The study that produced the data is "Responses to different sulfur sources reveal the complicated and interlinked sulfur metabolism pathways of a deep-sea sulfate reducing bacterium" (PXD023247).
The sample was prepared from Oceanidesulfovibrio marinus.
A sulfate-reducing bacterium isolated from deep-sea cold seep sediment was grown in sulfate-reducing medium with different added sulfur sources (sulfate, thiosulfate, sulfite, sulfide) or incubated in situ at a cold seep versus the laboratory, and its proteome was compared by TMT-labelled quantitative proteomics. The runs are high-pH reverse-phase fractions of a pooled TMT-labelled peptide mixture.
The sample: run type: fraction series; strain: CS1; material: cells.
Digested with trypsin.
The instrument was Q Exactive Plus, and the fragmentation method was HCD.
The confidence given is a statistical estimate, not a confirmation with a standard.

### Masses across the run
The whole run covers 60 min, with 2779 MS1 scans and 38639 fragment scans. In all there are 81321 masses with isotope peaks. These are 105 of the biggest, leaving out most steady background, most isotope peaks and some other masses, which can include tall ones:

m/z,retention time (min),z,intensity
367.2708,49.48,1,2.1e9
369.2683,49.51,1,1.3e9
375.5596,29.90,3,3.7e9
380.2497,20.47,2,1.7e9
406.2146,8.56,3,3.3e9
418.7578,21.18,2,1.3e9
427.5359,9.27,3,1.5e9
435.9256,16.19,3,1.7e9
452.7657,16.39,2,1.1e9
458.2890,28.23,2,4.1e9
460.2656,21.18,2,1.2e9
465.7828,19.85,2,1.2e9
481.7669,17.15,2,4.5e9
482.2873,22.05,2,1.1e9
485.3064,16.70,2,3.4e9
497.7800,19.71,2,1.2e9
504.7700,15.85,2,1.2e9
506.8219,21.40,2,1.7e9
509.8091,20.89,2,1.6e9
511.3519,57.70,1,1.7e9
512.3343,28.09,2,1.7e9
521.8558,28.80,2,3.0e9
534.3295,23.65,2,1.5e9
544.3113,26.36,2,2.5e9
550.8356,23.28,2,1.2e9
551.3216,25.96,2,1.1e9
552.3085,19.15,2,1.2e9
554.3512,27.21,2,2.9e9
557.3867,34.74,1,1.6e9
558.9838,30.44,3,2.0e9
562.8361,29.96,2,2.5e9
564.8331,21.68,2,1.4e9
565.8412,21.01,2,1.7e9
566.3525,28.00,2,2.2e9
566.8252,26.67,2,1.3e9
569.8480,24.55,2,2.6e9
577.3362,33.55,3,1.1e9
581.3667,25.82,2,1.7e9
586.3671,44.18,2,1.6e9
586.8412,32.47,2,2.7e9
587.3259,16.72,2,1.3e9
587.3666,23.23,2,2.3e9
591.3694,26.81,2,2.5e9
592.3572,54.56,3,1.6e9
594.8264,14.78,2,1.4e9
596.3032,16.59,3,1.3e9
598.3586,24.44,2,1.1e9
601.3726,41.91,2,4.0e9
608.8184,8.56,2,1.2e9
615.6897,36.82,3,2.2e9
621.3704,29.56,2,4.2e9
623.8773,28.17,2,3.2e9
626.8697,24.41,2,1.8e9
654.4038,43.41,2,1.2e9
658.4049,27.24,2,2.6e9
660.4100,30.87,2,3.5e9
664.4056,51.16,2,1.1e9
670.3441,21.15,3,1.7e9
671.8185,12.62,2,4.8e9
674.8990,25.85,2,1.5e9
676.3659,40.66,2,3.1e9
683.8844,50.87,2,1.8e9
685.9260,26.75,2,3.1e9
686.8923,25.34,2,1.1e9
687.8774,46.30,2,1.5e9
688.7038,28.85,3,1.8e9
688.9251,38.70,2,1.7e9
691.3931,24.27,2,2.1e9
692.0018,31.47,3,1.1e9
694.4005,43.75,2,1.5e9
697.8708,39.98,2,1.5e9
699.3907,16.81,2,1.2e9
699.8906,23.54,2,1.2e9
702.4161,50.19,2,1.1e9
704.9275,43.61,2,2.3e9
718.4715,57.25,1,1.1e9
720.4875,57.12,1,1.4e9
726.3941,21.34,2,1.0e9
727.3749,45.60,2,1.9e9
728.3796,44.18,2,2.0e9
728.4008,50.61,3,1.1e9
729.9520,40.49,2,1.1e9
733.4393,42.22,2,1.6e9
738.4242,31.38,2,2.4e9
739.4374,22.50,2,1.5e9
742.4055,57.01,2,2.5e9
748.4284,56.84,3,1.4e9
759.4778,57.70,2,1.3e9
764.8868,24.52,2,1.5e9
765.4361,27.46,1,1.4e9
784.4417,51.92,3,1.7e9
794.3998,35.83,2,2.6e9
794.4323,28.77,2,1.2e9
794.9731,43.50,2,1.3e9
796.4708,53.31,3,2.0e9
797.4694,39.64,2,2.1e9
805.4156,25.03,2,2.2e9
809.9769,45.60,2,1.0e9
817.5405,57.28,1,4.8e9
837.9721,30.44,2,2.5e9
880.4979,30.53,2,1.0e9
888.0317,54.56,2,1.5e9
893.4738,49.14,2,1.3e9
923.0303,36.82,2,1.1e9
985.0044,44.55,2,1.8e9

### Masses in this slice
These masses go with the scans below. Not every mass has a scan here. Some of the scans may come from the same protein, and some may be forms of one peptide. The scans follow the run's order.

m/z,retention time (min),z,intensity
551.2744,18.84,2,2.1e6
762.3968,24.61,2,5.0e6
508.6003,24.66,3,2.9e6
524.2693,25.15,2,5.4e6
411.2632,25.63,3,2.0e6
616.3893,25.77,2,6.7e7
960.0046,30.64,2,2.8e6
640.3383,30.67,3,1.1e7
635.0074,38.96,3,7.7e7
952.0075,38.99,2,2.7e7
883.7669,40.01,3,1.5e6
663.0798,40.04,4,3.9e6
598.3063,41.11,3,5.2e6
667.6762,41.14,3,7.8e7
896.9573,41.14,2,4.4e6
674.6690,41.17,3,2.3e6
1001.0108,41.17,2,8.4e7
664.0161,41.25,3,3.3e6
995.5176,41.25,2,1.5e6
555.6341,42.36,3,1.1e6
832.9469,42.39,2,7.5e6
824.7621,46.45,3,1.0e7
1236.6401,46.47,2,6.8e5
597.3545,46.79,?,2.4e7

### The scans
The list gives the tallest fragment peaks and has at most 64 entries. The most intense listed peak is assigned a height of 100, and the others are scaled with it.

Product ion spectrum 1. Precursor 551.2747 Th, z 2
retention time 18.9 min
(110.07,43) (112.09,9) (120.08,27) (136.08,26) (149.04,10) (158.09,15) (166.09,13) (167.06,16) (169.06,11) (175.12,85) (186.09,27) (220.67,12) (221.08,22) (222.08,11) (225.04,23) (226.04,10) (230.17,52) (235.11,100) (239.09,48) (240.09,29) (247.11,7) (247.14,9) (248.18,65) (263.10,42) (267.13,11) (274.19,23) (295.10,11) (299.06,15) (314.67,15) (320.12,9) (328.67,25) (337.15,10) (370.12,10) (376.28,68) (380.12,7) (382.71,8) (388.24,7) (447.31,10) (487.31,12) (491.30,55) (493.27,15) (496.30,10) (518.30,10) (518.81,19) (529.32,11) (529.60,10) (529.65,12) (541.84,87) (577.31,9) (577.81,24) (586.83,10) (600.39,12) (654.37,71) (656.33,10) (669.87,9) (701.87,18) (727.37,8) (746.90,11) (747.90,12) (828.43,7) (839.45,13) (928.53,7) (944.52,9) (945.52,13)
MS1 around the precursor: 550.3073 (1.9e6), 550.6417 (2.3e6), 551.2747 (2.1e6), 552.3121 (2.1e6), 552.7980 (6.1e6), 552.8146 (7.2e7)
Annotation: 235.11 -> a(2), 654.37 -> y(3), 376.28 -> y(1), 491.30 -> y(2), 230.17 -> intact tag, 263.10 -> b(2), 120.08 -> Imm-F, 136.08 -> Imm-Y, 839.45 -> y(5), 320.12 -> b(3), 382.71 -> y(4)-H2O^2
Best candidate: DFGQYDK[TMT6plex]
ID confidence: 0.95

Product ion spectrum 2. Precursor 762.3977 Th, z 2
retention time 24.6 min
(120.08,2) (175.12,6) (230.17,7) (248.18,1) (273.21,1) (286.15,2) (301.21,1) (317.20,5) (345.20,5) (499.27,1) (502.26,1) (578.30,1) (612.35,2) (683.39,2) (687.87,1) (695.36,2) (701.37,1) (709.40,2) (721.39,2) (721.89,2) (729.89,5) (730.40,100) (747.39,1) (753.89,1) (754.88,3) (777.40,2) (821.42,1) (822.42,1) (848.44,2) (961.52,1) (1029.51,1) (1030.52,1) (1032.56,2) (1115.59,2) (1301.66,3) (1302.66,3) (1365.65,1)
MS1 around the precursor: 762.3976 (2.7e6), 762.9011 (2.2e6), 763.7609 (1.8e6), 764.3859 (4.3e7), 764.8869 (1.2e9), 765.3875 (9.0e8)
Annotation: 730.40 -> prec-CH4SO^2, 230.17 -> intact tag, 175.12 -> y(1), 345.20 -> b(1), 317.20 -> a(1), 1115.59 -> y(11)-CH4SO, 848.44 -> y(8), 1032.56 -> y(10), 120.08 -> Imm-F, 777.40 -> y(7), 612.35 -> b(4)-CH4SO, 683.39 -> b(5)-CH4SO, 286.15 -> y(2)-NH3, 747.39 -> b(5), 499.27 -> b(3)-CH4SO, 961.52 -> y(9), 578.30 -> y(5)
Best candidate: [TMT6plex]-DM[Oxidation]ALAAQGFAQR
ID confidence: 0.99

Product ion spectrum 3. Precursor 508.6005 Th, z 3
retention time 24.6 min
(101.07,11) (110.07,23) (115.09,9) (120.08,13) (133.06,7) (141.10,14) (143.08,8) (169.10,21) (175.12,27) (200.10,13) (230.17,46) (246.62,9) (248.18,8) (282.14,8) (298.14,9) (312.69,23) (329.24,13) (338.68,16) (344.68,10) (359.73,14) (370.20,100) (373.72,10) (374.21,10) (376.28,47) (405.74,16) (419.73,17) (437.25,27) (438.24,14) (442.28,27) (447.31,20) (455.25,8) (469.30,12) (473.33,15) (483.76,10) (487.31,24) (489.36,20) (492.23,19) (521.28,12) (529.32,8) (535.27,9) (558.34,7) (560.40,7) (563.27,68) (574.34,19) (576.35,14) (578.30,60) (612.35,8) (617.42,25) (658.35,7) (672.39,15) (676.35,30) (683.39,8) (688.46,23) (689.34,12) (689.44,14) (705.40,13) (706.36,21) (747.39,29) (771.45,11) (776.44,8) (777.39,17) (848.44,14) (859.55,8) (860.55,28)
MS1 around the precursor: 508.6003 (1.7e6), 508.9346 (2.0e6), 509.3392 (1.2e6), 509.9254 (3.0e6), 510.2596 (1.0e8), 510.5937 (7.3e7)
The same neutral mass as scan 2, in a different charge state and at about the same time. The peaks in common include that scan's b(5), y(1), y(5), y(7) and y(8).
Annotation: 563.27 -> b(3), 578.30 -> y(5), 230.17 -> intact tag, 676.35 -> b(4), 747.39 -> b(5), 175.12 -> y(1), 706.36 -> y(6), 492.23 -> b(2), 777.39 -> y(7), 848.44 -> y(8), 120.08 -> Imm-F, 689.34 -> y(6)-NH3, 521.28 -> y(4), 101.07 -> Imm-Q, 374.21 -> y(3), 535.27 -> a(3), 612.35 -> b(4)-CH4SO, 683.39 -> b(5)-CH4SO
Best candidate: [TMT6plex]-DM[Oxidation]ALAAQGFAQR
ID confidence: 0.99
Probably mixed in: [TMT6plex]-SAVHDVAGALK[TMT6plex] [z=3] - 376.28 -> y(1), 487.31 -> b(3), 489.36 -> y(2), 560.40 -> y(3), 617.42 -> y(4), 688.46 -> y(5)

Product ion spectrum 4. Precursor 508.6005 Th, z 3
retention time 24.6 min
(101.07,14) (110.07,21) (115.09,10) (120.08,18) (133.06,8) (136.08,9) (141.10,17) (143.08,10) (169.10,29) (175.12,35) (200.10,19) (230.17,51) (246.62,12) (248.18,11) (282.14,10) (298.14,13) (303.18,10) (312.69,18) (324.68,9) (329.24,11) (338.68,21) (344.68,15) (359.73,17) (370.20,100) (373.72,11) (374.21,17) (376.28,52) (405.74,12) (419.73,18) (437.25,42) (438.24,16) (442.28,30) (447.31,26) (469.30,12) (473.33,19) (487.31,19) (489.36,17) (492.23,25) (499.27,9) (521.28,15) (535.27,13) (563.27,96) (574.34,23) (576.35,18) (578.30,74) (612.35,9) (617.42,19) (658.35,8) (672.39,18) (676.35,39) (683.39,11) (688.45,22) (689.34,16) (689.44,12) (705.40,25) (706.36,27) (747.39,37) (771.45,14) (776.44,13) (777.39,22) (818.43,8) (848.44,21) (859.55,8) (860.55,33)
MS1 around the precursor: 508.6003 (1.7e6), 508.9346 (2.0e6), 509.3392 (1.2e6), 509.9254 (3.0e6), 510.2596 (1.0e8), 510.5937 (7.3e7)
Same precursor as scan 3 and at about the same time. Shared peaks include scan 3's b(5), y(1), y(3), y(4), y(5), y(6), y(7) and y(8).
Annotation: 563.27 -> b(3), 578.30 -> y(5), 230.17 -> intact tag, 676.35 -> b(4), 747.39 -> b(5), 175.12 -> y(1), 706.36 -> y(6), 492.23 -> b(2), 777.39 -> y(7), 848.44 -> y(8), 120.08 -> Imm-F, 374.21 -> y(3), 689.34 -> y(6)-NH3, 521.28 -> y(4), 101.07 -> Imm-Q, 535.27 -> a(3), 683.39 -> b(5)-CH4SO, 303.18 -> y(2), 499.27 -> b(3)-CH4SO, 612.35 -> b(4)-CH4SO, 818.43 -> b(6)
Best candidate: [TMT6plex]-DM[Oxidation]ALAAQGFAQR
ID confidence: 0.99

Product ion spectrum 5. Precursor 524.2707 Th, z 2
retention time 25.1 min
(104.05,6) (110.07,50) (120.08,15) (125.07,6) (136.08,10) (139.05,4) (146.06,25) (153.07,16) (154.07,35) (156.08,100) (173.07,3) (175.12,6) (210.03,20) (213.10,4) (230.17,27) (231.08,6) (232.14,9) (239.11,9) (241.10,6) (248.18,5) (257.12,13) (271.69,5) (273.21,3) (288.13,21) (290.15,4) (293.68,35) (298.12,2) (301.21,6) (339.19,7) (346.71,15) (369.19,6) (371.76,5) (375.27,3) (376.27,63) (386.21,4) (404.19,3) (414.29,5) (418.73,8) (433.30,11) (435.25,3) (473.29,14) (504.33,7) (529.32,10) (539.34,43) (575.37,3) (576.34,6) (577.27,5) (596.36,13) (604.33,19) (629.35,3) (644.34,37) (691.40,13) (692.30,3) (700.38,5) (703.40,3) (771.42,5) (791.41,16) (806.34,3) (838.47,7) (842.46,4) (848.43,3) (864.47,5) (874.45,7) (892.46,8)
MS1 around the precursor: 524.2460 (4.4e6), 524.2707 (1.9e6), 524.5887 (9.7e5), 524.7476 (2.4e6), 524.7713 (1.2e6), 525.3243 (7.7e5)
Annotation: 156.08 -> y(1), 110.07 -> Imm-H, 644.34 -> b(4), 230.17 -> intact tag, 791.41 -> b(5), 120.08 -> Imm-F, 257.12 -> y(2), 529.32 -> b(3), 239.11 -> y(2)-H2O, 892.46 -> b(6), 874.45 -> b(6)-H2O, 301.21 -> b(1), 864.47 -> a(6), 414.29 -> b(2), 273.21 -> a(1), 404.19 -> y(3)
Best candidate: [TMT6plex]-AIDDFTH
ID confidence: 0.99

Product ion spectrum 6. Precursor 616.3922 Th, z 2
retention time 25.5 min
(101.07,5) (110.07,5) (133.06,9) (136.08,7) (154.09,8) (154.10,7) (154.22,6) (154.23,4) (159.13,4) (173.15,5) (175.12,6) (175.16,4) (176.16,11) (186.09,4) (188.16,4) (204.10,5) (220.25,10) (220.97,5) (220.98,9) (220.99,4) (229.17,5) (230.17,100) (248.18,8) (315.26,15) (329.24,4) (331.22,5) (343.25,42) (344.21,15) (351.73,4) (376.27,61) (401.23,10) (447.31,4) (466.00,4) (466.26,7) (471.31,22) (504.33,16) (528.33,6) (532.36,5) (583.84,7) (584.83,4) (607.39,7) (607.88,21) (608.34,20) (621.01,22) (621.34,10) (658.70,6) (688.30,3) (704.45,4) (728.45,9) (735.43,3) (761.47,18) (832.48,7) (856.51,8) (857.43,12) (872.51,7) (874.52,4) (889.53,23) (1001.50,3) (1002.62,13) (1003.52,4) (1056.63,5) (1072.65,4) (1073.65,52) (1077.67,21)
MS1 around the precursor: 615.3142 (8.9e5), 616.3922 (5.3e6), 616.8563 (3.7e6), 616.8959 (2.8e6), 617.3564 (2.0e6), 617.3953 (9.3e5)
Annotation: 230.17 -> intact tag, 376.27 -> y(1), 343.25 -> b(1), 889.53 -> y(6), 471.31 -> b(2), 761.47 -> y(5), 504.33 -> y(2), 315.26 -> a(1), 344.21 -> y(4)-NH3^2, 728.45 -> b(5), 856.51 -> b(6), 607.39 -> prec-H2O^2, 872.51 -> y(6)-NH3, 528.33 -> b(3), 101.07 -> Imm-Q, 704.45 -> y(4)
Best candidate: [TMT6plex]-LQGSLQK[TMT6plex]
ID confidence: 0.95

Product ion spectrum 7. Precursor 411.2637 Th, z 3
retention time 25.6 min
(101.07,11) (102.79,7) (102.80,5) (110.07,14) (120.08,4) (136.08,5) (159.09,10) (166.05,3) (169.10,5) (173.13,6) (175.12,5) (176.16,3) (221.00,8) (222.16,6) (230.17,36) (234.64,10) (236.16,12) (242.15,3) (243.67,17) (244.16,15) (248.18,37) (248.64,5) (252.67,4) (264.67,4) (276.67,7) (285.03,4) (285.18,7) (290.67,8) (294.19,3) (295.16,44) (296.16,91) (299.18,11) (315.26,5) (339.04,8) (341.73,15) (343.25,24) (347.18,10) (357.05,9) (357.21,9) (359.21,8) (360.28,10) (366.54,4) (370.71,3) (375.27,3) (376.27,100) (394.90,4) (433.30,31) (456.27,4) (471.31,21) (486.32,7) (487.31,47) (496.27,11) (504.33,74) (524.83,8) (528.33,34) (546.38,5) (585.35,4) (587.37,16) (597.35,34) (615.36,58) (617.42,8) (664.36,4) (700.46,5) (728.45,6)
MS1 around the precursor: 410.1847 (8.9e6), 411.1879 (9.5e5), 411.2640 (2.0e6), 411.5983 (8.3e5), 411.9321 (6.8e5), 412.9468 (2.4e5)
The same neutral mass as scan 6, in a different charge state and at about the same time. The peaks in common include scan 6's b(1), b(2), b(3), b(5), y(1) and y(2).
Annotation: 376.27 -> y(1), 504.33 -> y(2), 615.36 -> b(4), 487.31 -> y(2)-NH3, 230.17 -> intact tag, 597.35 -> b(4)-H2O, 528.33 -> b(3), 343.25 -> b(1), 471.31 -> b(2), 587.37 -> a(4), 244.16 -> y(2)-NH3^2, 101.07 -> Imm-Q, 617.42 -> y(3), 486.32 -> y(2)-H2O, 728.45 -> b(5), 315.26 -> a(1), 700.46 -> a(5), 252.67 -> y(2)^2, 242.15 -> int(LQ)
Best candidate: [TMT6plex]-LQGSLQK[TMT6plex]
ID confidence: 0.99

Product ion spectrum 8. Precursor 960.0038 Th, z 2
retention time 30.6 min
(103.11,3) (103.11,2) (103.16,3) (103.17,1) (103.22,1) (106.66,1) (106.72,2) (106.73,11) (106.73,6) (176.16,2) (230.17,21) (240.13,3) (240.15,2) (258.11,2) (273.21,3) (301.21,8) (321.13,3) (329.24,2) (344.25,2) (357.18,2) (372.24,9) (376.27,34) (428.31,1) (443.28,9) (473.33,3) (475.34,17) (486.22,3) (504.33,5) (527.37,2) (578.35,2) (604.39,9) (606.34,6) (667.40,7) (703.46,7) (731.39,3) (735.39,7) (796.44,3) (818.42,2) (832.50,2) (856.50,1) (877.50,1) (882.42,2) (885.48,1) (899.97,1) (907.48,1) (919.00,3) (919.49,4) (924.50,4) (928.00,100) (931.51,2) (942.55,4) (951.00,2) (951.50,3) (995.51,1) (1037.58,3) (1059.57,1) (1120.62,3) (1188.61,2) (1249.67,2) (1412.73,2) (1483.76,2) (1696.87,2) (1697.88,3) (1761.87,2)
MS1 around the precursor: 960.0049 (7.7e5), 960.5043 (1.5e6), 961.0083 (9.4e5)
Annotation: 928.00 -> prec-CH4SO^2, 376.27 -> y(1), 230.17 -> intact tag, 443.28 -> b(3), 372.24 -> b(2), 301.21 -> b(1), 667.40 -> y(3), 735.39 -> b(5), 606.34 -> b(4), 504.33 -> y(2), 924.50 -> y(5), 1120.62 -> y(7)-CH4SO, 796.44 -> y(4), 951.50 -> prec-H2O^2+i, 273.21 -> a(1), 1037.58 -> y(6), 578.35 -> a(4), 882.42 -> b(6), 818.42 -> b(6)-CH4SO, 1249.67 -> y(8)-CH4SO, 344.25 -> a(2), 1412.73 -> y(9)-CH4SO, 1188.61 -> b(9)-CH4SO, 1483.76 -> y(10)-CH4SO, 931.51 -> b(7)-CH4SO, 951.00 -> prec-H2O^2, 1059.57 -> b(8)-CH4SO, 995.51 -> b(7), 907.48 -> y(5)-NH3
Best candidate: [TMT6plex]-AAAYEM[Oxidation]IQEYQK[TMT6plex]
ID confidence: 0.99

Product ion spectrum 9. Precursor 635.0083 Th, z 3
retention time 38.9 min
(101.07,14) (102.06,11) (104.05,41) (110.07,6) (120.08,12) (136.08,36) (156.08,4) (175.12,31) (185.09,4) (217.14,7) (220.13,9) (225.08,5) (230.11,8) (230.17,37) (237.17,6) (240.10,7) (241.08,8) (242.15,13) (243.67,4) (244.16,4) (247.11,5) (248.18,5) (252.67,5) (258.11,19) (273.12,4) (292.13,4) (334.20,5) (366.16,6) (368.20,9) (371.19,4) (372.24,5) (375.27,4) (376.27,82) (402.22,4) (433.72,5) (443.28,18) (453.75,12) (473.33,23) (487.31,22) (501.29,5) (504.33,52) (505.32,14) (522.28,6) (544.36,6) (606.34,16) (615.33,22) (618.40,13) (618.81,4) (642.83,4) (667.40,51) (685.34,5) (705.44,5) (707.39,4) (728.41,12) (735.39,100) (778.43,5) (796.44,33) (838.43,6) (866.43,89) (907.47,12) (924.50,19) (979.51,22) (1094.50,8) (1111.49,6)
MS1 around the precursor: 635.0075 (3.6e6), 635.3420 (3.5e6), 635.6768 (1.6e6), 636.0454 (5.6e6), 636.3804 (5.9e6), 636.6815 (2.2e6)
Relative to scan 8, this peptide measures about 15.99 Da lighter. Shared peaks include that scan's b(3), b(4), b(5), y(1), y(2), y(3), y(4) and y(5). Moved by the same mass: scan 8's b(6) to 866.43, b(7) to 979.51.
Annotation: 735.39 -> b(5), 866.43 -> b(6), 376.27 -> y(1), 504.33 -> y(2), 667.40 -> y(3), 104.05 -> Imm-M, 230.17 -> intact tag, 136.08 -> Imm-Y, 796.44 -> y(4), 979.51 -> b(7), 487.31 -> y(2)-NH3, 258.11 -> int(QE), 924.50 -> y(5), 443.28 -> b(3), 606.34 -> b(4), 101.07 -> Imm-Q, 242.15 -> int(IQ), 907.47 -> y(5)-NH3, 453.75 -> y(5)-H2O^2, 102.06 -> Imm-E, 230.11 -> int(QE-CO), 240.10 -> int(QE-H2O), 838.43 -> a(6), 372.24 -> b(2), 778.43 -> y(4)-H2O, 334.20 -> y(3)^2, 252.67 -> y(2)^2, 292.13 -> int(YQ), 244.16 -> y(2)-NH3^2, 707.39 -> a(5), 371.19 -> int(IQE)
Best candidate: [TMT6plex]-AAAYEMIQEYQK[TMT6plex]
ID confidence: 0.99

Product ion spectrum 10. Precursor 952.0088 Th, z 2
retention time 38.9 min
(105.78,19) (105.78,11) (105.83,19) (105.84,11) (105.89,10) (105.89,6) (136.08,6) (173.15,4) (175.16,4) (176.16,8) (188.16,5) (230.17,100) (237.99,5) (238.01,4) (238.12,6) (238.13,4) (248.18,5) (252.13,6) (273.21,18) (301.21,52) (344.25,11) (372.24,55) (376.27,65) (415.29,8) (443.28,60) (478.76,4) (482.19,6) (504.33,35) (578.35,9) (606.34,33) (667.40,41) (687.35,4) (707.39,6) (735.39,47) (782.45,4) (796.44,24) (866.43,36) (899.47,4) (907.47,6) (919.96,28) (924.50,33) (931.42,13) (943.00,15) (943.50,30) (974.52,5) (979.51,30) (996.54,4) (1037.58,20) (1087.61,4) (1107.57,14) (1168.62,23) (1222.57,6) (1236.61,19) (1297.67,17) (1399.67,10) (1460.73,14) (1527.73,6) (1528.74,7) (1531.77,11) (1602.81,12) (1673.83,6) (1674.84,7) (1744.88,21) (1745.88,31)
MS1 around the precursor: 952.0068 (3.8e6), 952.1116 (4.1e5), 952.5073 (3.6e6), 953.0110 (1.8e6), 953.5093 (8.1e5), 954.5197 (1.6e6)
The same neutral mass as scan 9, at another charge and at about the same time. The peaks in common include scan 9's b(5), b(6), b(7), y(1), y(2), y(3), y(4) and y(5).
Annotation: 230.17 -> intact tag, 376.27 -> y(1), 443.28 -> b(3), 372.24 -> b(2), 301.21 -> b(1), 735.39 -> b(5), 667.40 -> y(3), 866.43 -> b(6), 504.33 -> y(2), 924.50 -> y(5), 606.34 -> b(4), 943.50 -> prec-NH3^2, 979.51 -> b(7), 796.44 -> y(4), 1168.62 -> y(7), 1037.58 -> y(6), 1236.61 -> b(9), 273.21 -> a(1), 1297.67 -> y(8), 943.00 -> prec-H2O^2, 1460.73 -> y(9), 1107.57 -> b(8), 1602.81 -> y(11), 1531.77 -> y(10), 344.25 -> a(2), 1399.67 -> b(10), 578.35 -> a(4), 415.29 -> a(3), 1528.74 -> b(11)+i, 1527.73 -> b(11), 907.47 -> y(5)-NH3, 136.08 -> Imm-Y, 707.39 -> a(5)
Best candidate: [TMT6plex]-AAAYEMIQEYQK[TMT6plex]
ID confidence: 0.99

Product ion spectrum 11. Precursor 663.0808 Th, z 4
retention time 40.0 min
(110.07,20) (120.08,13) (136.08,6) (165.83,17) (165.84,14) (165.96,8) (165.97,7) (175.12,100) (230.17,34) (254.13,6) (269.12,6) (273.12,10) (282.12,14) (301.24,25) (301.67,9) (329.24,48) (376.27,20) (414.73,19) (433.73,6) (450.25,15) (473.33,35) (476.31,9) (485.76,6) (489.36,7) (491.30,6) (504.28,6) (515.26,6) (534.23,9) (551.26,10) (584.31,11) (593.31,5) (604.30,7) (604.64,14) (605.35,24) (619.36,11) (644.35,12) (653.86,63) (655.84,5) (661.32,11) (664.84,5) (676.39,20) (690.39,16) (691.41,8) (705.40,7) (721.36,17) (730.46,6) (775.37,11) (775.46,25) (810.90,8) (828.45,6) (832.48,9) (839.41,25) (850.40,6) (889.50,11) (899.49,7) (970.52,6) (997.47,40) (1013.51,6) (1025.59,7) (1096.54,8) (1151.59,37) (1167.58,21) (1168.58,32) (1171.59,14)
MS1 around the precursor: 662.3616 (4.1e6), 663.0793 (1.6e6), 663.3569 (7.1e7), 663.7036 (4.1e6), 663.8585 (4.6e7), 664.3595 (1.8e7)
Annotation: 175.12 -> y(1), 230.17 -> intact tag, 839.41 -> y(7), 110.07 -> Imm-H, 120.08 -> Imm-F, 644.35 -> b(4), 661.32 -> y(11)^2, 775.37 -> y(13)^2, 810.90 -> y(14)^2, 604.30 -> y(10)^2, 136.08 -> Imm-Y, 515.26 -> b(7)^2, 664.84 -> b(10)^2
Best candidate: [TMT6plex]-AIDDFTHAIDNRPDPVSYMSR
ID confidence: 0.90
Probably mixed in: [TMT6plex]-VFEAVGGFDR [z=2] - 476.31 -> b(2), 551.26 -> y(5), 605.35 -> b(3), 676.39 -> b(4), 721.36 -> y(7), 775.46 -> b(5), 832.48 -> b(6), 850.40 -> y(8), 889.50 -> b(7), 997.47 -> y(9), 1151.59 -> b(9)

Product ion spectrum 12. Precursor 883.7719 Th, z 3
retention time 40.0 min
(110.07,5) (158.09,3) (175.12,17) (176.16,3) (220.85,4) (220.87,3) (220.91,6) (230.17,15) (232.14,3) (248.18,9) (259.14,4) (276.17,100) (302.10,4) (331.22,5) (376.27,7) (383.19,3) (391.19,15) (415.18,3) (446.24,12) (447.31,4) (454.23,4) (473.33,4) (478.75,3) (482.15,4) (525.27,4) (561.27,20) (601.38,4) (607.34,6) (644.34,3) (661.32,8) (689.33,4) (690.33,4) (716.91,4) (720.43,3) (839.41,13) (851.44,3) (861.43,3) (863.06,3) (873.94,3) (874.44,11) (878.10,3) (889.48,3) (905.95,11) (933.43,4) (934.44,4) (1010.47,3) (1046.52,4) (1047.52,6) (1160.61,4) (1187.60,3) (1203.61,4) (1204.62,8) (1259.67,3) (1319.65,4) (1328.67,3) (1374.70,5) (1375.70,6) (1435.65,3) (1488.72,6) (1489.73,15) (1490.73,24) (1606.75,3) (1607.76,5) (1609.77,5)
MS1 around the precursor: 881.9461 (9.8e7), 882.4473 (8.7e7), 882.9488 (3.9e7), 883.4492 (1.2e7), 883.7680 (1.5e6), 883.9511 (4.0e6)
Same neutral mass as scan 11, in a different charge state and at about the same time. The peaks in common include that scan's b(4), y(1), y(7) and y(11)^2.
Annotation: 175.12 -> y(1), 230.17 -> intact tag, 839.41 -> y(7), 905.95 -> b(14)^2, 661.32 -> y(11)^2, 1047.52 -> b(17)^2, 110.07 -> Imm-H, 644.34 -> b(4), 1328.67 -> b(10), 158.09 -> y(1)-NH3, 878.10 -> prec-NH3^3
Best candidate: [TMT6plex]-AIDDFTHAIDNRPDPVSYMSR
ID confidence: 0.90

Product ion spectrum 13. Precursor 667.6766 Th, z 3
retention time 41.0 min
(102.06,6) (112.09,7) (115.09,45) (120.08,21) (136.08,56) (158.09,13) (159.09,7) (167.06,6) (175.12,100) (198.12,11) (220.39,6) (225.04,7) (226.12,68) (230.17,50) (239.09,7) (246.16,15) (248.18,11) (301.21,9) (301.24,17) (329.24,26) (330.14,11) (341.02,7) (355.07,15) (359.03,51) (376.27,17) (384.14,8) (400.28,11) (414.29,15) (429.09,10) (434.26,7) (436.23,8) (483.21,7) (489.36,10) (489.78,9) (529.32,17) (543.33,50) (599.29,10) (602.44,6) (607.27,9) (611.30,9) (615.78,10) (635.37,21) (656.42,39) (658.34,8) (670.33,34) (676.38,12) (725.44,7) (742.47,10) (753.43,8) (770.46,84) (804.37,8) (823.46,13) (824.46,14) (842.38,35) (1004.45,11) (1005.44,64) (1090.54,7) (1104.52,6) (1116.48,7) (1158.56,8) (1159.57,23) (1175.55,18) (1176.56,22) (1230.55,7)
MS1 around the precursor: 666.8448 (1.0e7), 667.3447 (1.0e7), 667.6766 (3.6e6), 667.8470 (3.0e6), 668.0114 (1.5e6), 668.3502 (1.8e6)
Annotation: 175.12 -> y(1), 770.46 -> b(5), 226.12 -> int(PQ), 1005.44 -> y(8), 136.08 -> Imm-Y, 230.17 -> intact tag, 543.33 -> b(3), 656.42 -> b(4), 842.38 -> y(7), 670.33 -> y(5), 120.08 -> Imm-F, 414.29 -> b(2), 158.09 -> y(1)-NH3, 198.12 -> int(PQ-CO), 615.78 -> y(10)^2, 599.29 -> y(4), 742.47 -> a(5), 607.27 -> y(10)-NH3^2, 301.21 -> b(1), 436.23 -> y(3), 753.43 -> b(5)-NH3, 1230.55 -> y(10), 1116.48 -> y(9)-NH3, 112.09 -> Imm-R-NH3, 102.06 -> Imm-E
Best candidate: [TMT6plex]-AIELNPQYGDAYFNR as its M+1 isotope
ID confidence: 0.99

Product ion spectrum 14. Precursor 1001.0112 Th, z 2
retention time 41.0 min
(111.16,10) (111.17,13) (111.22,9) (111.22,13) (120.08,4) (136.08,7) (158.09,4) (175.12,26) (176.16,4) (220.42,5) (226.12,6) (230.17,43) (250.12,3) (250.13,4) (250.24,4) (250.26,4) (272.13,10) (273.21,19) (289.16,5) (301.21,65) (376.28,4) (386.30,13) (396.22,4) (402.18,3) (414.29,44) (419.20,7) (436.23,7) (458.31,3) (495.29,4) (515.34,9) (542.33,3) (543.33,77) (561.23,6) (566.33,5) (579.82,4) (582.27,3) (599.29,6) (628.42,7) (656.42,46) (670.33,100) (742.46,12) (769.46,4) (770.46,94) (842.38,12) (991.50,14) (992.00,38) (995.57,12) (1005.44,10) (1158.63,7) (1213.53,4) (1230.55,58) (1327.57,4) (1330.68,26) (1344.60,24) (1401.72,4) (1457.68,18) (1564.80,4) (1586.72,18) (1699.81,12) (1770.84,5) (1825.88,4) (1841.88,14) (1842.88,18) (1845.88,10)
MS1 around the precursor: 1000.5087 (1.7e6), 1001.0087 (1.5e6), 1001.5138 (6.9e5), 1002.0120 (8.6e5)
Annotation: 670.33 -> y(5), 770.46 -> b(5), 543.33 -> b(3), 301.21 -> b(1), 1230.55 -> y(10), 656.42 -> b(4), 414.29 -> b(2), 230.17 -> intact tag, 992.00 -> prec-NH3^2, 1330.68 -> b(10), 175.12 -> y(1), 1344.60 -> y(11), 273.21 -> a(1), 1457.68 -> y(12), 1586.72 -> y(13), 991.50 -> prec-H2O^2, 386.30 -> a(2), 842.38 -> y(7), 995.57 -> b(7), 1699.81 -> y(14), 742.46 -> a(5), 272.13 -> y(2)-NH3, 1005.44 -> y(8), 515.34 -> a(3), 436.23 -> y(3), 1158.63 -> b(8), 136.08 -> Imm-Y, 419.20 -> y(3)-NH3, 628.42 -> a(4), 226.12 -> int(PQ), 599.29 -> y(4), 561.23 -> int(PQYGD), 289.16 -> y(2), 1401.72 -> b(11), 120.08 -> Imm-F, 1564.80 -> b(12), 1825.88 -> b(14), 1327.57 -> y(11)-NH3, 158.09 -> y(1)-NH3, 1213.53 -> y(10)-NH3, 582.27 -> y(4)-NH3
Best candidate: [TMT6plex]-AIELNPQYGDAYFNR as its M+1 isotope
ID confidence: 0.99

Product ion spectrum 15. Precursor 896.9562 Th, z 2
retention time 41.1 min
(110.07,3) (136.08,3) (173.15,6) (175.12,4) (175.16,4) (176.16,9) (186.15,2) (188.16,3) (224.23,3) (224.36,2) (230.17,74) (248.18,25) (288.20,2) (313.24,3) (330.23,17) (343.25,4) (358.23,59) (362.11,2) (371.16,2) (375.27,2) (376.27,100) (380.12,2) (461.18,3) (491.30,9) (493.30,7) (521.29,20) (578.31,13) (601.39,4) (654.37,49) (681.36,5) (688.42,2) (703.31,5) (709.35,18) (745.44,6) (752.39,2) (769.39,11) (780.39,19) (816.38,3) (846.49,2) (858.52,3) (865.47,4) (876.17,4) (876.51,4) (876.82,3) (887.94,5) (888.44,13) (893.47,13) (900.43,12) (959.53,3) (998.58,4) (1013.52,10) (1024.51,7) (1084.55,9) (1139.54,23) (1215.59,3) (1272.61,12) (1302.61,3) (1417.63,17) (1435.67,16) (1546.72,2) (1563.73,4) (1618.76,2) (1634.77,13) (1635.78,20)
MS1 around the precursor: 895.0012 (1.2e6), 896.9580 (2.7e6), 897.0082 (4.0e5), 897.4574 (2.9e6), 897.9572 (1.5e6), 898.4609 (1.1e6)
Annotation: 376.27 -> y(1), 230.17 -> intact tag, 358.23 -> b(1), 654.37 -> y(3), 1139.54 -> b(8), 521.29 -> b(2), 780.39 -> b(5), 709.35 -> b(4), 1417.63 -> b(10), 330.23 -> a(1), 1435.67 -> y(10), 893.47 -> b(6), 578.31 -> b(3), 888.44 -> prec-NH3^2, 1272.61 -> y(9), 900.43 -> y(5), 769.39 -> y(4), 1013.52 -> y(6), 491.30 -> y(2), 1084.55 -> y(7), 493.30 -> a(2), 1024.51 -> b(7), 887.94 -> prec-H2O^2, 681.36 -> a(4), 865.47 -> a(6), 1302.61 -> b(9), 1215.59 -> y(8), 136.08 -> Imm-Y
Best candidate: [TMT6plex]-QYGMALMDYDK[TMT6plex]
ID confidence: 0.99

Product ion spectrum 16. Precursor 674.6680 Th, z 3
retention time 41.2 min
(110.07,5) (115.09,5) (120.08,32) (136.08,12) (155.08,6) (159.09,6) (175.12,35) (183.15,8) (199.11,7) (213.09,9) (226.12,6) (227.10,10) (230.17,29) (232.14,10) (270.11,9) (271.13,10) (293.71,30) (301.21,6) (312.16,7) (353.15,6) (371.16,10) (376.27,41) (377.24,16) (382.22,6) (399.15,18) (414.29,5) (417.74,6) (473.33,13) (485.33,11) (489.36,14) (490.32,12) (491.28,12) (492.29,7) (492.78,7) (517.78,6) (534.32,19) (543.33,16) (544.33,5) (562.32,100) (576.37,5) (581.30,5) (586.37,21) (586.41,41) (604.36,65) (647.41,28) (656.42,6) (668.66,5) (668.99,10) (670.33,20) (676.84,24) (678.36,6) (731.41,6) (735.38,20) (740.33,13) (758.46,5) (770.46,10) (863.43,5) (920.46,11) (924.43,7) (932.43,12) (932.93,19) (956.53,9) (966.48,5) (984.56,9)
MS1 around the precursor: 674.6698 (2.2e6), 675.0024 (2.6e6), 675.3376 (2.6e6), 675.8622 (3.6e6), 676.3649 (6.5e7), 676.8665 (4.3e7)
Annotation: 175.12 -> y(1), 120.08 -> Imm-F, 230.17 -> intact tag, 670.33 -> y(5), 543.33 -> b(3), 740.33 -> y(12)^2, 136.08 -> Imm-Y, 668.99 -> prec-NH3^3, 770.46 -> b(5), 301.21 -> b(1), 656.42 -> b(4), 414.29 -> b(2), 668.66 -> prec-H2O^3
Best candidate: [TMT6plex]-AIELNPQYGDAYFNR plus a sodium ion in place of a proton (+21.982 Da), site not determined
ID confidence: 0.55

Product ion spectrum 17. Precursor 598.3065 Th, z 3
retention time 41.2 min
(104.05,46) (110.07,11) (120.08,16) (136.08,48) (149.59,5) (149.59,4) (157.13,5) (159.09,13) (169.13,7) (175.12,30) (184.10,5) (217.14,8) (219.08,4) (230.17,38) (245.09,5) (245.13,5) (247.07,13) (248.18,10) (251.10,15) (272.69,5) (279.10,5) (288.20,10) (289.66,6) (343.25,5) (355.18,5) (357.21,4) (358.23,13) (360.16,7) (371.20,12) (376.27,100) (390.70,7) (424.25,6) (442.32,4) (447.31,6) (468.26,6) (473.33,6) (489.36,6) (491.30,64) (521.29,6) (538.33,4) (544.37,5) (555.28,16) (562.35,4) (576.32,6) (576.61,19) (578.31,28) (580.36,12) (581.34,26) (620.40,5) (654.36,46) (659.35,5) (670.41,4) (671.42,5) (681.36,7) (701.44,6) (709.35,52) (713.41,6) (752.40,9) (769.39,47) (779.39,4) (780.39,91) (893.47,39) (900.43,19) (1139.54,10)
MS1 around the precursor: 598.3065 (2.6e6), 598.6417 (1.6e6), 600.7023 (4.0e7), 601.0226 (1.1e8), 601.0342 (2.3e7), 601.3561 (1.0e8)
Same neutral mass as scan 15, in a different charge state and at about the same time. The peaks in common include scan 15's b(5), b(6), b(8), y(1), y(2), y(3), y(4) and y(5).
Annotation: 376.27 -> y(1), 780.39 -> b(5), 491.30 -> y(2), 709.35 -> b(4), 136.08 -> Imm-Y, 769.39 -> y(4), 654.36 -> y(3), 104.05 -> Imm-M, 893.47 -> b(6), 230.17 -> intact tag, 578.31 -> b(3), 900.43 -> y(5), 251.10 -> int(DY-CO), 247.07 -> int(MD), 358.23 -> b(1), 1139.54 -> b(8), 752.40 -> a(5), 217.14 -> int(LM-CO), 681.36 -> a(4), 360.16 -> int(LMD), 521.29 -> b(2), 245.13 -> int(LM), 279.10 -> int(DY), 219.08 -> int(MD-CO)
Best candidate: [TMT6plex]-QYGMALMDYDK[TMT6plex]
ID confidence: 0.99

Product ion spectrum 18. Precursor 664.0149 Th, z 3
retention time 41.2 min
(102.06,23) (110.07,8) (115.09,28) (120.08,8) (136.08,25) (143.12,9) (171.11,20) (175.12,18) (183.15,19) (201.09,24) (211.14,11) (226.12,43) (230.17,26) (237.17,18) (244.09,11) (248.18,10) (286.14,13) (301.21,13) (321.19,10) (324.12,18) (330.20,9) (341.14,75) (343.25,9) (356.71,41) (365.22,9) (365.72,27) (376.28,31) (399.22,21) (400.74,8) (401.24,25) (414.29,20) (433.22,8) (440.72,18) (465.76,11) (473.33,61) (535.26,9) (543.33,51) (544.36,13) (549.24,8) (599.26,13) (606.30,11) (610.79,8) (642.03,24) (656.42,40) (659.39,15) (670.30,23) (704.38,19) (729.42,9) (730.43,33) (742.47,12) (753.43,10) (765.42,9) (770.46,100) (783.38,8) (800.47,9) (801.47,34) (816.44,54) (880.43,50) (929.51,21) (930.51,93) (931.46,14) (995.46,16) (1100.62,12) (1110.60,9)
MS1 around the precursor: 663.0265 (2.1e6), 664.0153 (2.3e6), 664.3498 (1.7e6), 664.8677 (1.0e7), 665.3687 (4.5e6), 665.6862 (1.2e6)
Annotation: 770.46 -> b(5), 341.14 -> int(PQD), 816.44 -> y(7)-CH4SO, 543.33 -> b(3), 880.43 -> y(7), 656.42 -> b(4), 230.17 -> intact tag, 136.08 -> Imm-Y, 102.06 -> Imm-E, 670.30 -> y(5), 414.29 -> b(2), 440.72 -> y(7)^2, 175.12 -> y(1), 995.46 -> y(8), 931.46 -> y(8)-CH4SO, 301.21 -> b(1), 599.26 -> y(4), 742.47 -> a(5), 606.30 -> y(5)-CH4SO, 753.43 -> b(5)-NH3, 1110.60 -> b(8), 535.26 -> y(4)-CH4SO, 783.38 -> y(6), 610.79 -> y(10)^2
Best candidate: [TMT6plex]-AIELNPQDPLAYM[Oxidation]NR
ID confidence: 0.99

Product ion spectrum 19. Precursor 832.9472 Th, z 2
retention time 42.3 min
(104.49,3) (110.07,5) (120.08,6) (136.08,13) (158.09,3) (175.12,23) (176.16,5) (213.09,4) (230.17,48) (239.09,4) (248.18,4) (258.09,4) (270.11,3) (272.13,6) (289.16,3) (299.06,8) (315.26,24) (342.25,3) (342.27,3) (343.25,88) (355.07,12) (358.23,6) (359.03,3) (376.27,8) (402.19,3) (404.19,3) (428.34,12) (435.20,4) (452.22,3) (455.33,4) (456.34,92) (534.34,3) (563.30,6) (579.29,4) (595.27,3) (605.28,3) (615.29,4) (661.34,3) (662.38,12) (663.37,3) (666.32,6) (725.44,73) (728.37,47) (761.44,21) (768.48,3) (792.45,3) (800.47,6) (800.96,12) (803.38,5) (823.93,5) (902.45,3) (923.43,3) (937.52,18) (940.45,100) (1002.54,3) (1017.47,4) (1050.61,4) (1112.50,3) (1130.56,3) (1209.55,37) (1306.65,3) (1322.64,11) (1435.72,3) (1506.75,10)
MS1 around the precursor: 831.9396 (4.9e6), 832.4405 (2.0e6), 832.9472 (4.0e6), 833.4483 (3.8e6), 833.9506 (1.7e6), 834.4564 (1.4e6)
Annotation: 940.45 -> y(7), 456.34 -> b(2), 343.25 -> b(1), 725.44 -> b(5), 230.17 -> intact tag, 728.37 -> y(5), 1209.55 -> y(10), 315.26 -> a(1), 175.12 -> y(1), 937.52 -> b(7), 136.08 -> Imm-Y, 428.34 -> a(2), 1322.64 -> y(11), 272.13 -> y(2)-NH3, 823.93 -> prec-H2O^2, 1050.61 -> b(8), 615.29 -> y(4), 213.09 -> int(DP), 435.20 -> y(3)-NH3, 158.09 -> y(1)-NH3, 270.11 -> int(PGD), 923.43 -> y(7)-NH3, 605.28 -> y(10)^2, 289.16 -> y(2), 452.22 -> y(3), 1112.50 -> y(9), 595.27 -> int(PGDPDI)
Best candidate: [TMT6plex]-LLPGDPDIYYNR
ID confidence: 0.99

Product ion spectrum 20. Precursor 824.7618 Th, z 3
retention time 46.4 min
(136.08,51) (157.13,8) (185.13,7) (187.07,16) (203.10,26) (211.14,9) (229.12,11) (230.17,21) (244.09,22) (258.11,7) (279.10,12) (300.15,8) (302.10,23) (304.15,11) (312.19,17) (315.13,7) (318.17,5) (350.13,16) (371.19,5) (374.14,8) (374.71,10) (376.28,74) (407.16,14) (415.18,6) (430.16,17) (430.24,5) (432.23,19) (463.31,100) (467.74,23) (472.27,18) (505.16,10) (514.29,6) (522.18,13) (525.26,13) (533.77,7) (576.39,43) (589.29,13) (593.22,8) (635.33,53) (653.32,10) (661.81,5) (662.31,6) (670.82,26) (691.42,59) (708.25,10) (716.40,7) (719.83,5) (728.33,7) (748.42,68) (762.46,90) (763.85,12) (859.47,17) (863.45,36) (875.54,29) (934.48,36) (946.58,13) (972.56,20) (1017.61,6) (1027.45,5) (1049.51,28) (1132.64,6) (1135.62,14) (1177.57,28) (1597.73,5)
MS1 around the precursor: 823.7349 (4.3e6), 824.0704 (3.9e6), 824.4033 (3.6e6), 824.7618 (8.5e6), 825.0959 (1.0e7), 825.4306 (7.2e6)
Annotation: 463.31 -> y(2), 762.46 -> y(5), 376.28 -> y(1), 748.42 -> b(5), 691.42 -> y(4), 635.33 -> b(4), 136.08 -> Imm-Y, 576.39 -> y(3), 863.45 -> b(6), 934.48 -> b(7), 875.54 -> y(6), 1177.57 -> b(9), 1049.51 -> b(8), 302.10 -> int(DAD), 244.09 -> int(DQ), 230.17 -> intact tag, 472.27 -> b(3), 430.16 -> int(DADQ), 350.13 -> int(YDA), 187.07 -> int(DA), 407.16 -> int(DQY), 522.18 -> int(DQYD), 946.58 -> y(7), 279.10 -> int(YD), 229.12 -> int(ID), 300.15 -> int(IDA), 157.13 -> int(AI-CO), 315.13 -> int(ADQ), 258.11 -> int(DAA), 185.13 -> int(AI), 415.18 -> int(IDAD), 1132.64 -> y(9), 1017.61 -> y(8), 371.19 -> int(DAAI), 1597.73 -> b(13)
Best candidate: [TMT6plex]-GNAYIDADQYDAAIADLSK[TMT6plex]
ID confidence: 0.99

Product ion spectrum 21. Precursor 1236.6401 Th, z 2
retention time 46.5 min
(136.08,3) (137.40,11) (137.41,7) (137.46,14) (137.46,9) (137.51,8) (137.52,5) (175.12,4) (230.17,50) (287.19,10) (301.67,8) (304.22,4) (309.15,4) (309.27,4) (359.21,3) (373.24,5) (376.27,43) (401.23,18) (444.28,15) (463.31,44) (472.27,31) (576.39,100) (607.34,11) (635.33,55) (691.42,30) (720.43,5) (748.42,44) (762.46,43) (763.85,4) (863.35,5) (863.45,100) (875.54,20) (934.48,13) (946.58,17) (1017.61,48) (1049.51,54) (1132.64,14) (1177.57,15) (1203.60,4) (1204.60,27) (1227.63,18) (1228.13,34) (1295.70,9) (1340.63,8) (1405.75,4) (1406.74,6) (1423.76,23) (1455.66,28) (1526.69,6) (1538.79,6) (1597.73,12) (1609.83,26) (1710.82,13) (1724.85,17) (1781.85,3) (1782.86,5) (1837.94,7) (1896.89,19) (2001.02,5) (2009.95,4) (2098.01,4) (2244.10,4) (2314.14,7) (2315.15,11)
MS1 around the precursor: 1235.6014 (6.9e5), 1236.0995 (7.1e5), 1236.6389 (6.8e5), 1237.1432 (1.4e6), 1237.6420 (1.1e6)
Same neutral mass as scan 20, in a different charge state and at about the same time. The peaks in common include that scan's y(2), y(3), y(4), y(5), y(6), y(7), y(8) and y(9).
Annotation: 863.45 -> b(6), 576.39 -> y(3), 635.33 -> b(4), 1049.51 -> b(8), 230.17 -> intact tag, 1017.61 -> y(8), 463.31 -> y(2), 748.42 -> b(5), 762.46 -> y(5), 376.27 -> y(1), 1228.13 -> prec-NH3^2, 472.27 -> b(3), 691.42 -> y(4), 1455.66 -> b(11), 1609.83 -> y(13), 1423.76 -> y(11), 875.54 -> y(6), 1896.89 -> b(16), 401.23 -> b(2), 1227.63 -> prec-H2O^2, 1724.85 -> y(14), 946.58 -> y(7), 444.28 -> a(3), 1177.57 -> b(9), 1132.64 -> y(9), 934.48 -> b(7), 1710.82 -> b(14), 1597.73 -> b(13), 607.34 -> a(4), 287.19 -> b(1), 1295.70 -> y(10), 1340.63 -> b(10), 1837.94 -> y(15), 1526.69 -> b(12), 1538.79 -> y(12), 1406.74 -> y(11)-NH3, 720.43 -> a(5), 1782.86 -> b(15)+i, 373.24 -> a(2), 2009.95 -> b(17), 1405.75 -> y(11)-H2O, 136.08 -> Imm-Y, 1781.85 -> b(15)
Best candidate: [TMT6plex]-GNAYIDADQYDAAIADLSK[TMT6plex]
ID confidence: 0.99

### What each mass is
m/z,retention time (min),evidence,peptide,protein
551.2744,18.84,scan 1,DFGQYDK[TMT6plex],Tetratricopeptide repeat protein (A0ABX6NB77)
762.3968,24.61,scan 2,[TMT6plex]-DM[Oxidation]ALAAQGFAQR,Tetratricopeptide repeat protein (A0A6P1ZHP8)
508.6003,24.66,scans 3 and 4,[TMT6plex]-DM[Oxidation]ALAAQGFAQR,Tetratricopeptide repeat protein (A0A6P1ZHP8)
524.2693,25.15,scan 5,[TMT6plex]-AIDDFTH,Tetratricopeptide repeat protein (A0ABX6NB77)
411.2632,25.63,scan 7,[TMT6plex]-LQGSLQK[TMT6plex],Tetratricopeptide repeat protein (A0A6P1ZHP8)
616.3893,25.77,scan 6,[TMT6plex]-LQGSLQK[TMT6plex],Tetratricopeptide repeat protein (A0A6P1ZHP8)
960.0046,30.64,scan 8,[TMT6plex]-AAAYEM[Oxidation]IQEYQK[TMT6plex],Tetratricopeptide repeat protein (A0A6P1ZHP8)
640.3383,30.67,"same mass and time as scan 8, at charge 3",[TMT6plex]-AAAYEM[Oxidation]IQEYQK[TMT6plex],Tetratricopeptide repeat protein (A0A6P1ZHP8)
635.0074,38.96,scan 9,[TMT6plex]-AAAYEMIQEYQK[TMT6plex],Tetratricopeptide repeat protein (A0A6P1ZHP8)
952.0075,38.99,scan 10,[TMT6plex]-AAAYEMIQEYQK[TMT6plex],Tetratricopeptide repeat protein (A0A6P1ZHP8)
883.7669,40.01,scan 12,[TMT6plex]-AIDDFTHAIDNRPDPVSYMSR,Tetratricopeptide repeat protein (A0ABX6NB77)
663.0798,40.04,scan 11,[TMT6plex]-AIDDFTHAIDNRPDPVSYMSR,Tetratricopeptide repeat protein (A0ABX6NB77)
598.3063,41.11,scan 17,[TMT6plex]-QYGMALMDYDK[TMT6plex],Tetratricopeptide repeat protein (A0A6P1ZHP8)
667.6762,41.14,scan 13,[TMT6plex]-AIELNPQYGDAYFNR as its M+1 isotope,Tetratricopeptide repeat protein (A0A6P1ZHP8)
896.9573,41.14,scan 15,[TMT6plex]-QYGMALMDYDK[TMT6plex],Tetratricopeptide repeat protein (A0A6P1ZHP8)
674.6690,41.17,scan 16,[TMT6plex]-AIELNPQYGDAYFNR with a sodium ion in place of a proton (+21.982 Da); the site is not settled (uncertain),"Tetratricopeptide repeat protein (A0A6P1ZHP8), if the peptide is right"
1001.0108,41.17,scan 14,[TMT6plex]-AIELNPQYGDAYFNR as its M+1 isotope,Tetratricopeptide repeat protein (A0A6P1ZHP8)
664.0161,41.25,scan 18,[TMT6plex]-AIELNPQDPLAYM[Oxidation]NR,Tetratricopeptide repeat protein (A0A6P1ZHP8)
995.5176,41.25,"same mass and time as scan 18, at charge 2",[TMT6plex]-AIELNPQDPLAYM[Oxidation]NR,Tetratricopeptide repeat protein (A0A6P1ZHP8)
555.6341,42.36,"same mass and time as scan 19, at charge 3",[TMT6plex]-LLPGDPDIYYNR,Tetratricopeptide repeat protein (A0A6P1ZHP8)
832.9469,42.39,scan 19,[TMT6plex]-LLPGDPDIYYNR,Tetratricopeptide repeat protein (A0A6P1ZHP8)
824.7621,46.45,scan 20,[TMT6plex]-GNAYIDADQYDAAIADLSK[TMT6plex],Tetratricopeptide repeat protein (A0A6P1ZHP8)
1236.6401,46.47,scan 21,[TMT6plex]-GNAYIDADQYDAAIADLSK[TMT6plex],Tetratricopeptide repeat protein (A0A6P1ZHP8)
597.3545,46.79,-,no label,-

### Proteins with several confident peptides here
- Scans 1, 5, 11 and 12: 3 peptides of Tetratricopeptide repeat protein (E8L03_02390, A0ABX6NB77). These scans cover residues 92-119 of its 186 residues.
- Scans 2, 3, 4, 6, 7, 8, 9, 10, 13, 14, 15, 17, 18, 19, 20 and 21: 8 peptides of Tetratricopeptide repeat protein (DQK91_09365, A0A6P1ZHP8). These scans cover residues 137-148, 164-194, 215-221, 229-243 and 252-289 of its 342 residues. Scan 16 may belong here too.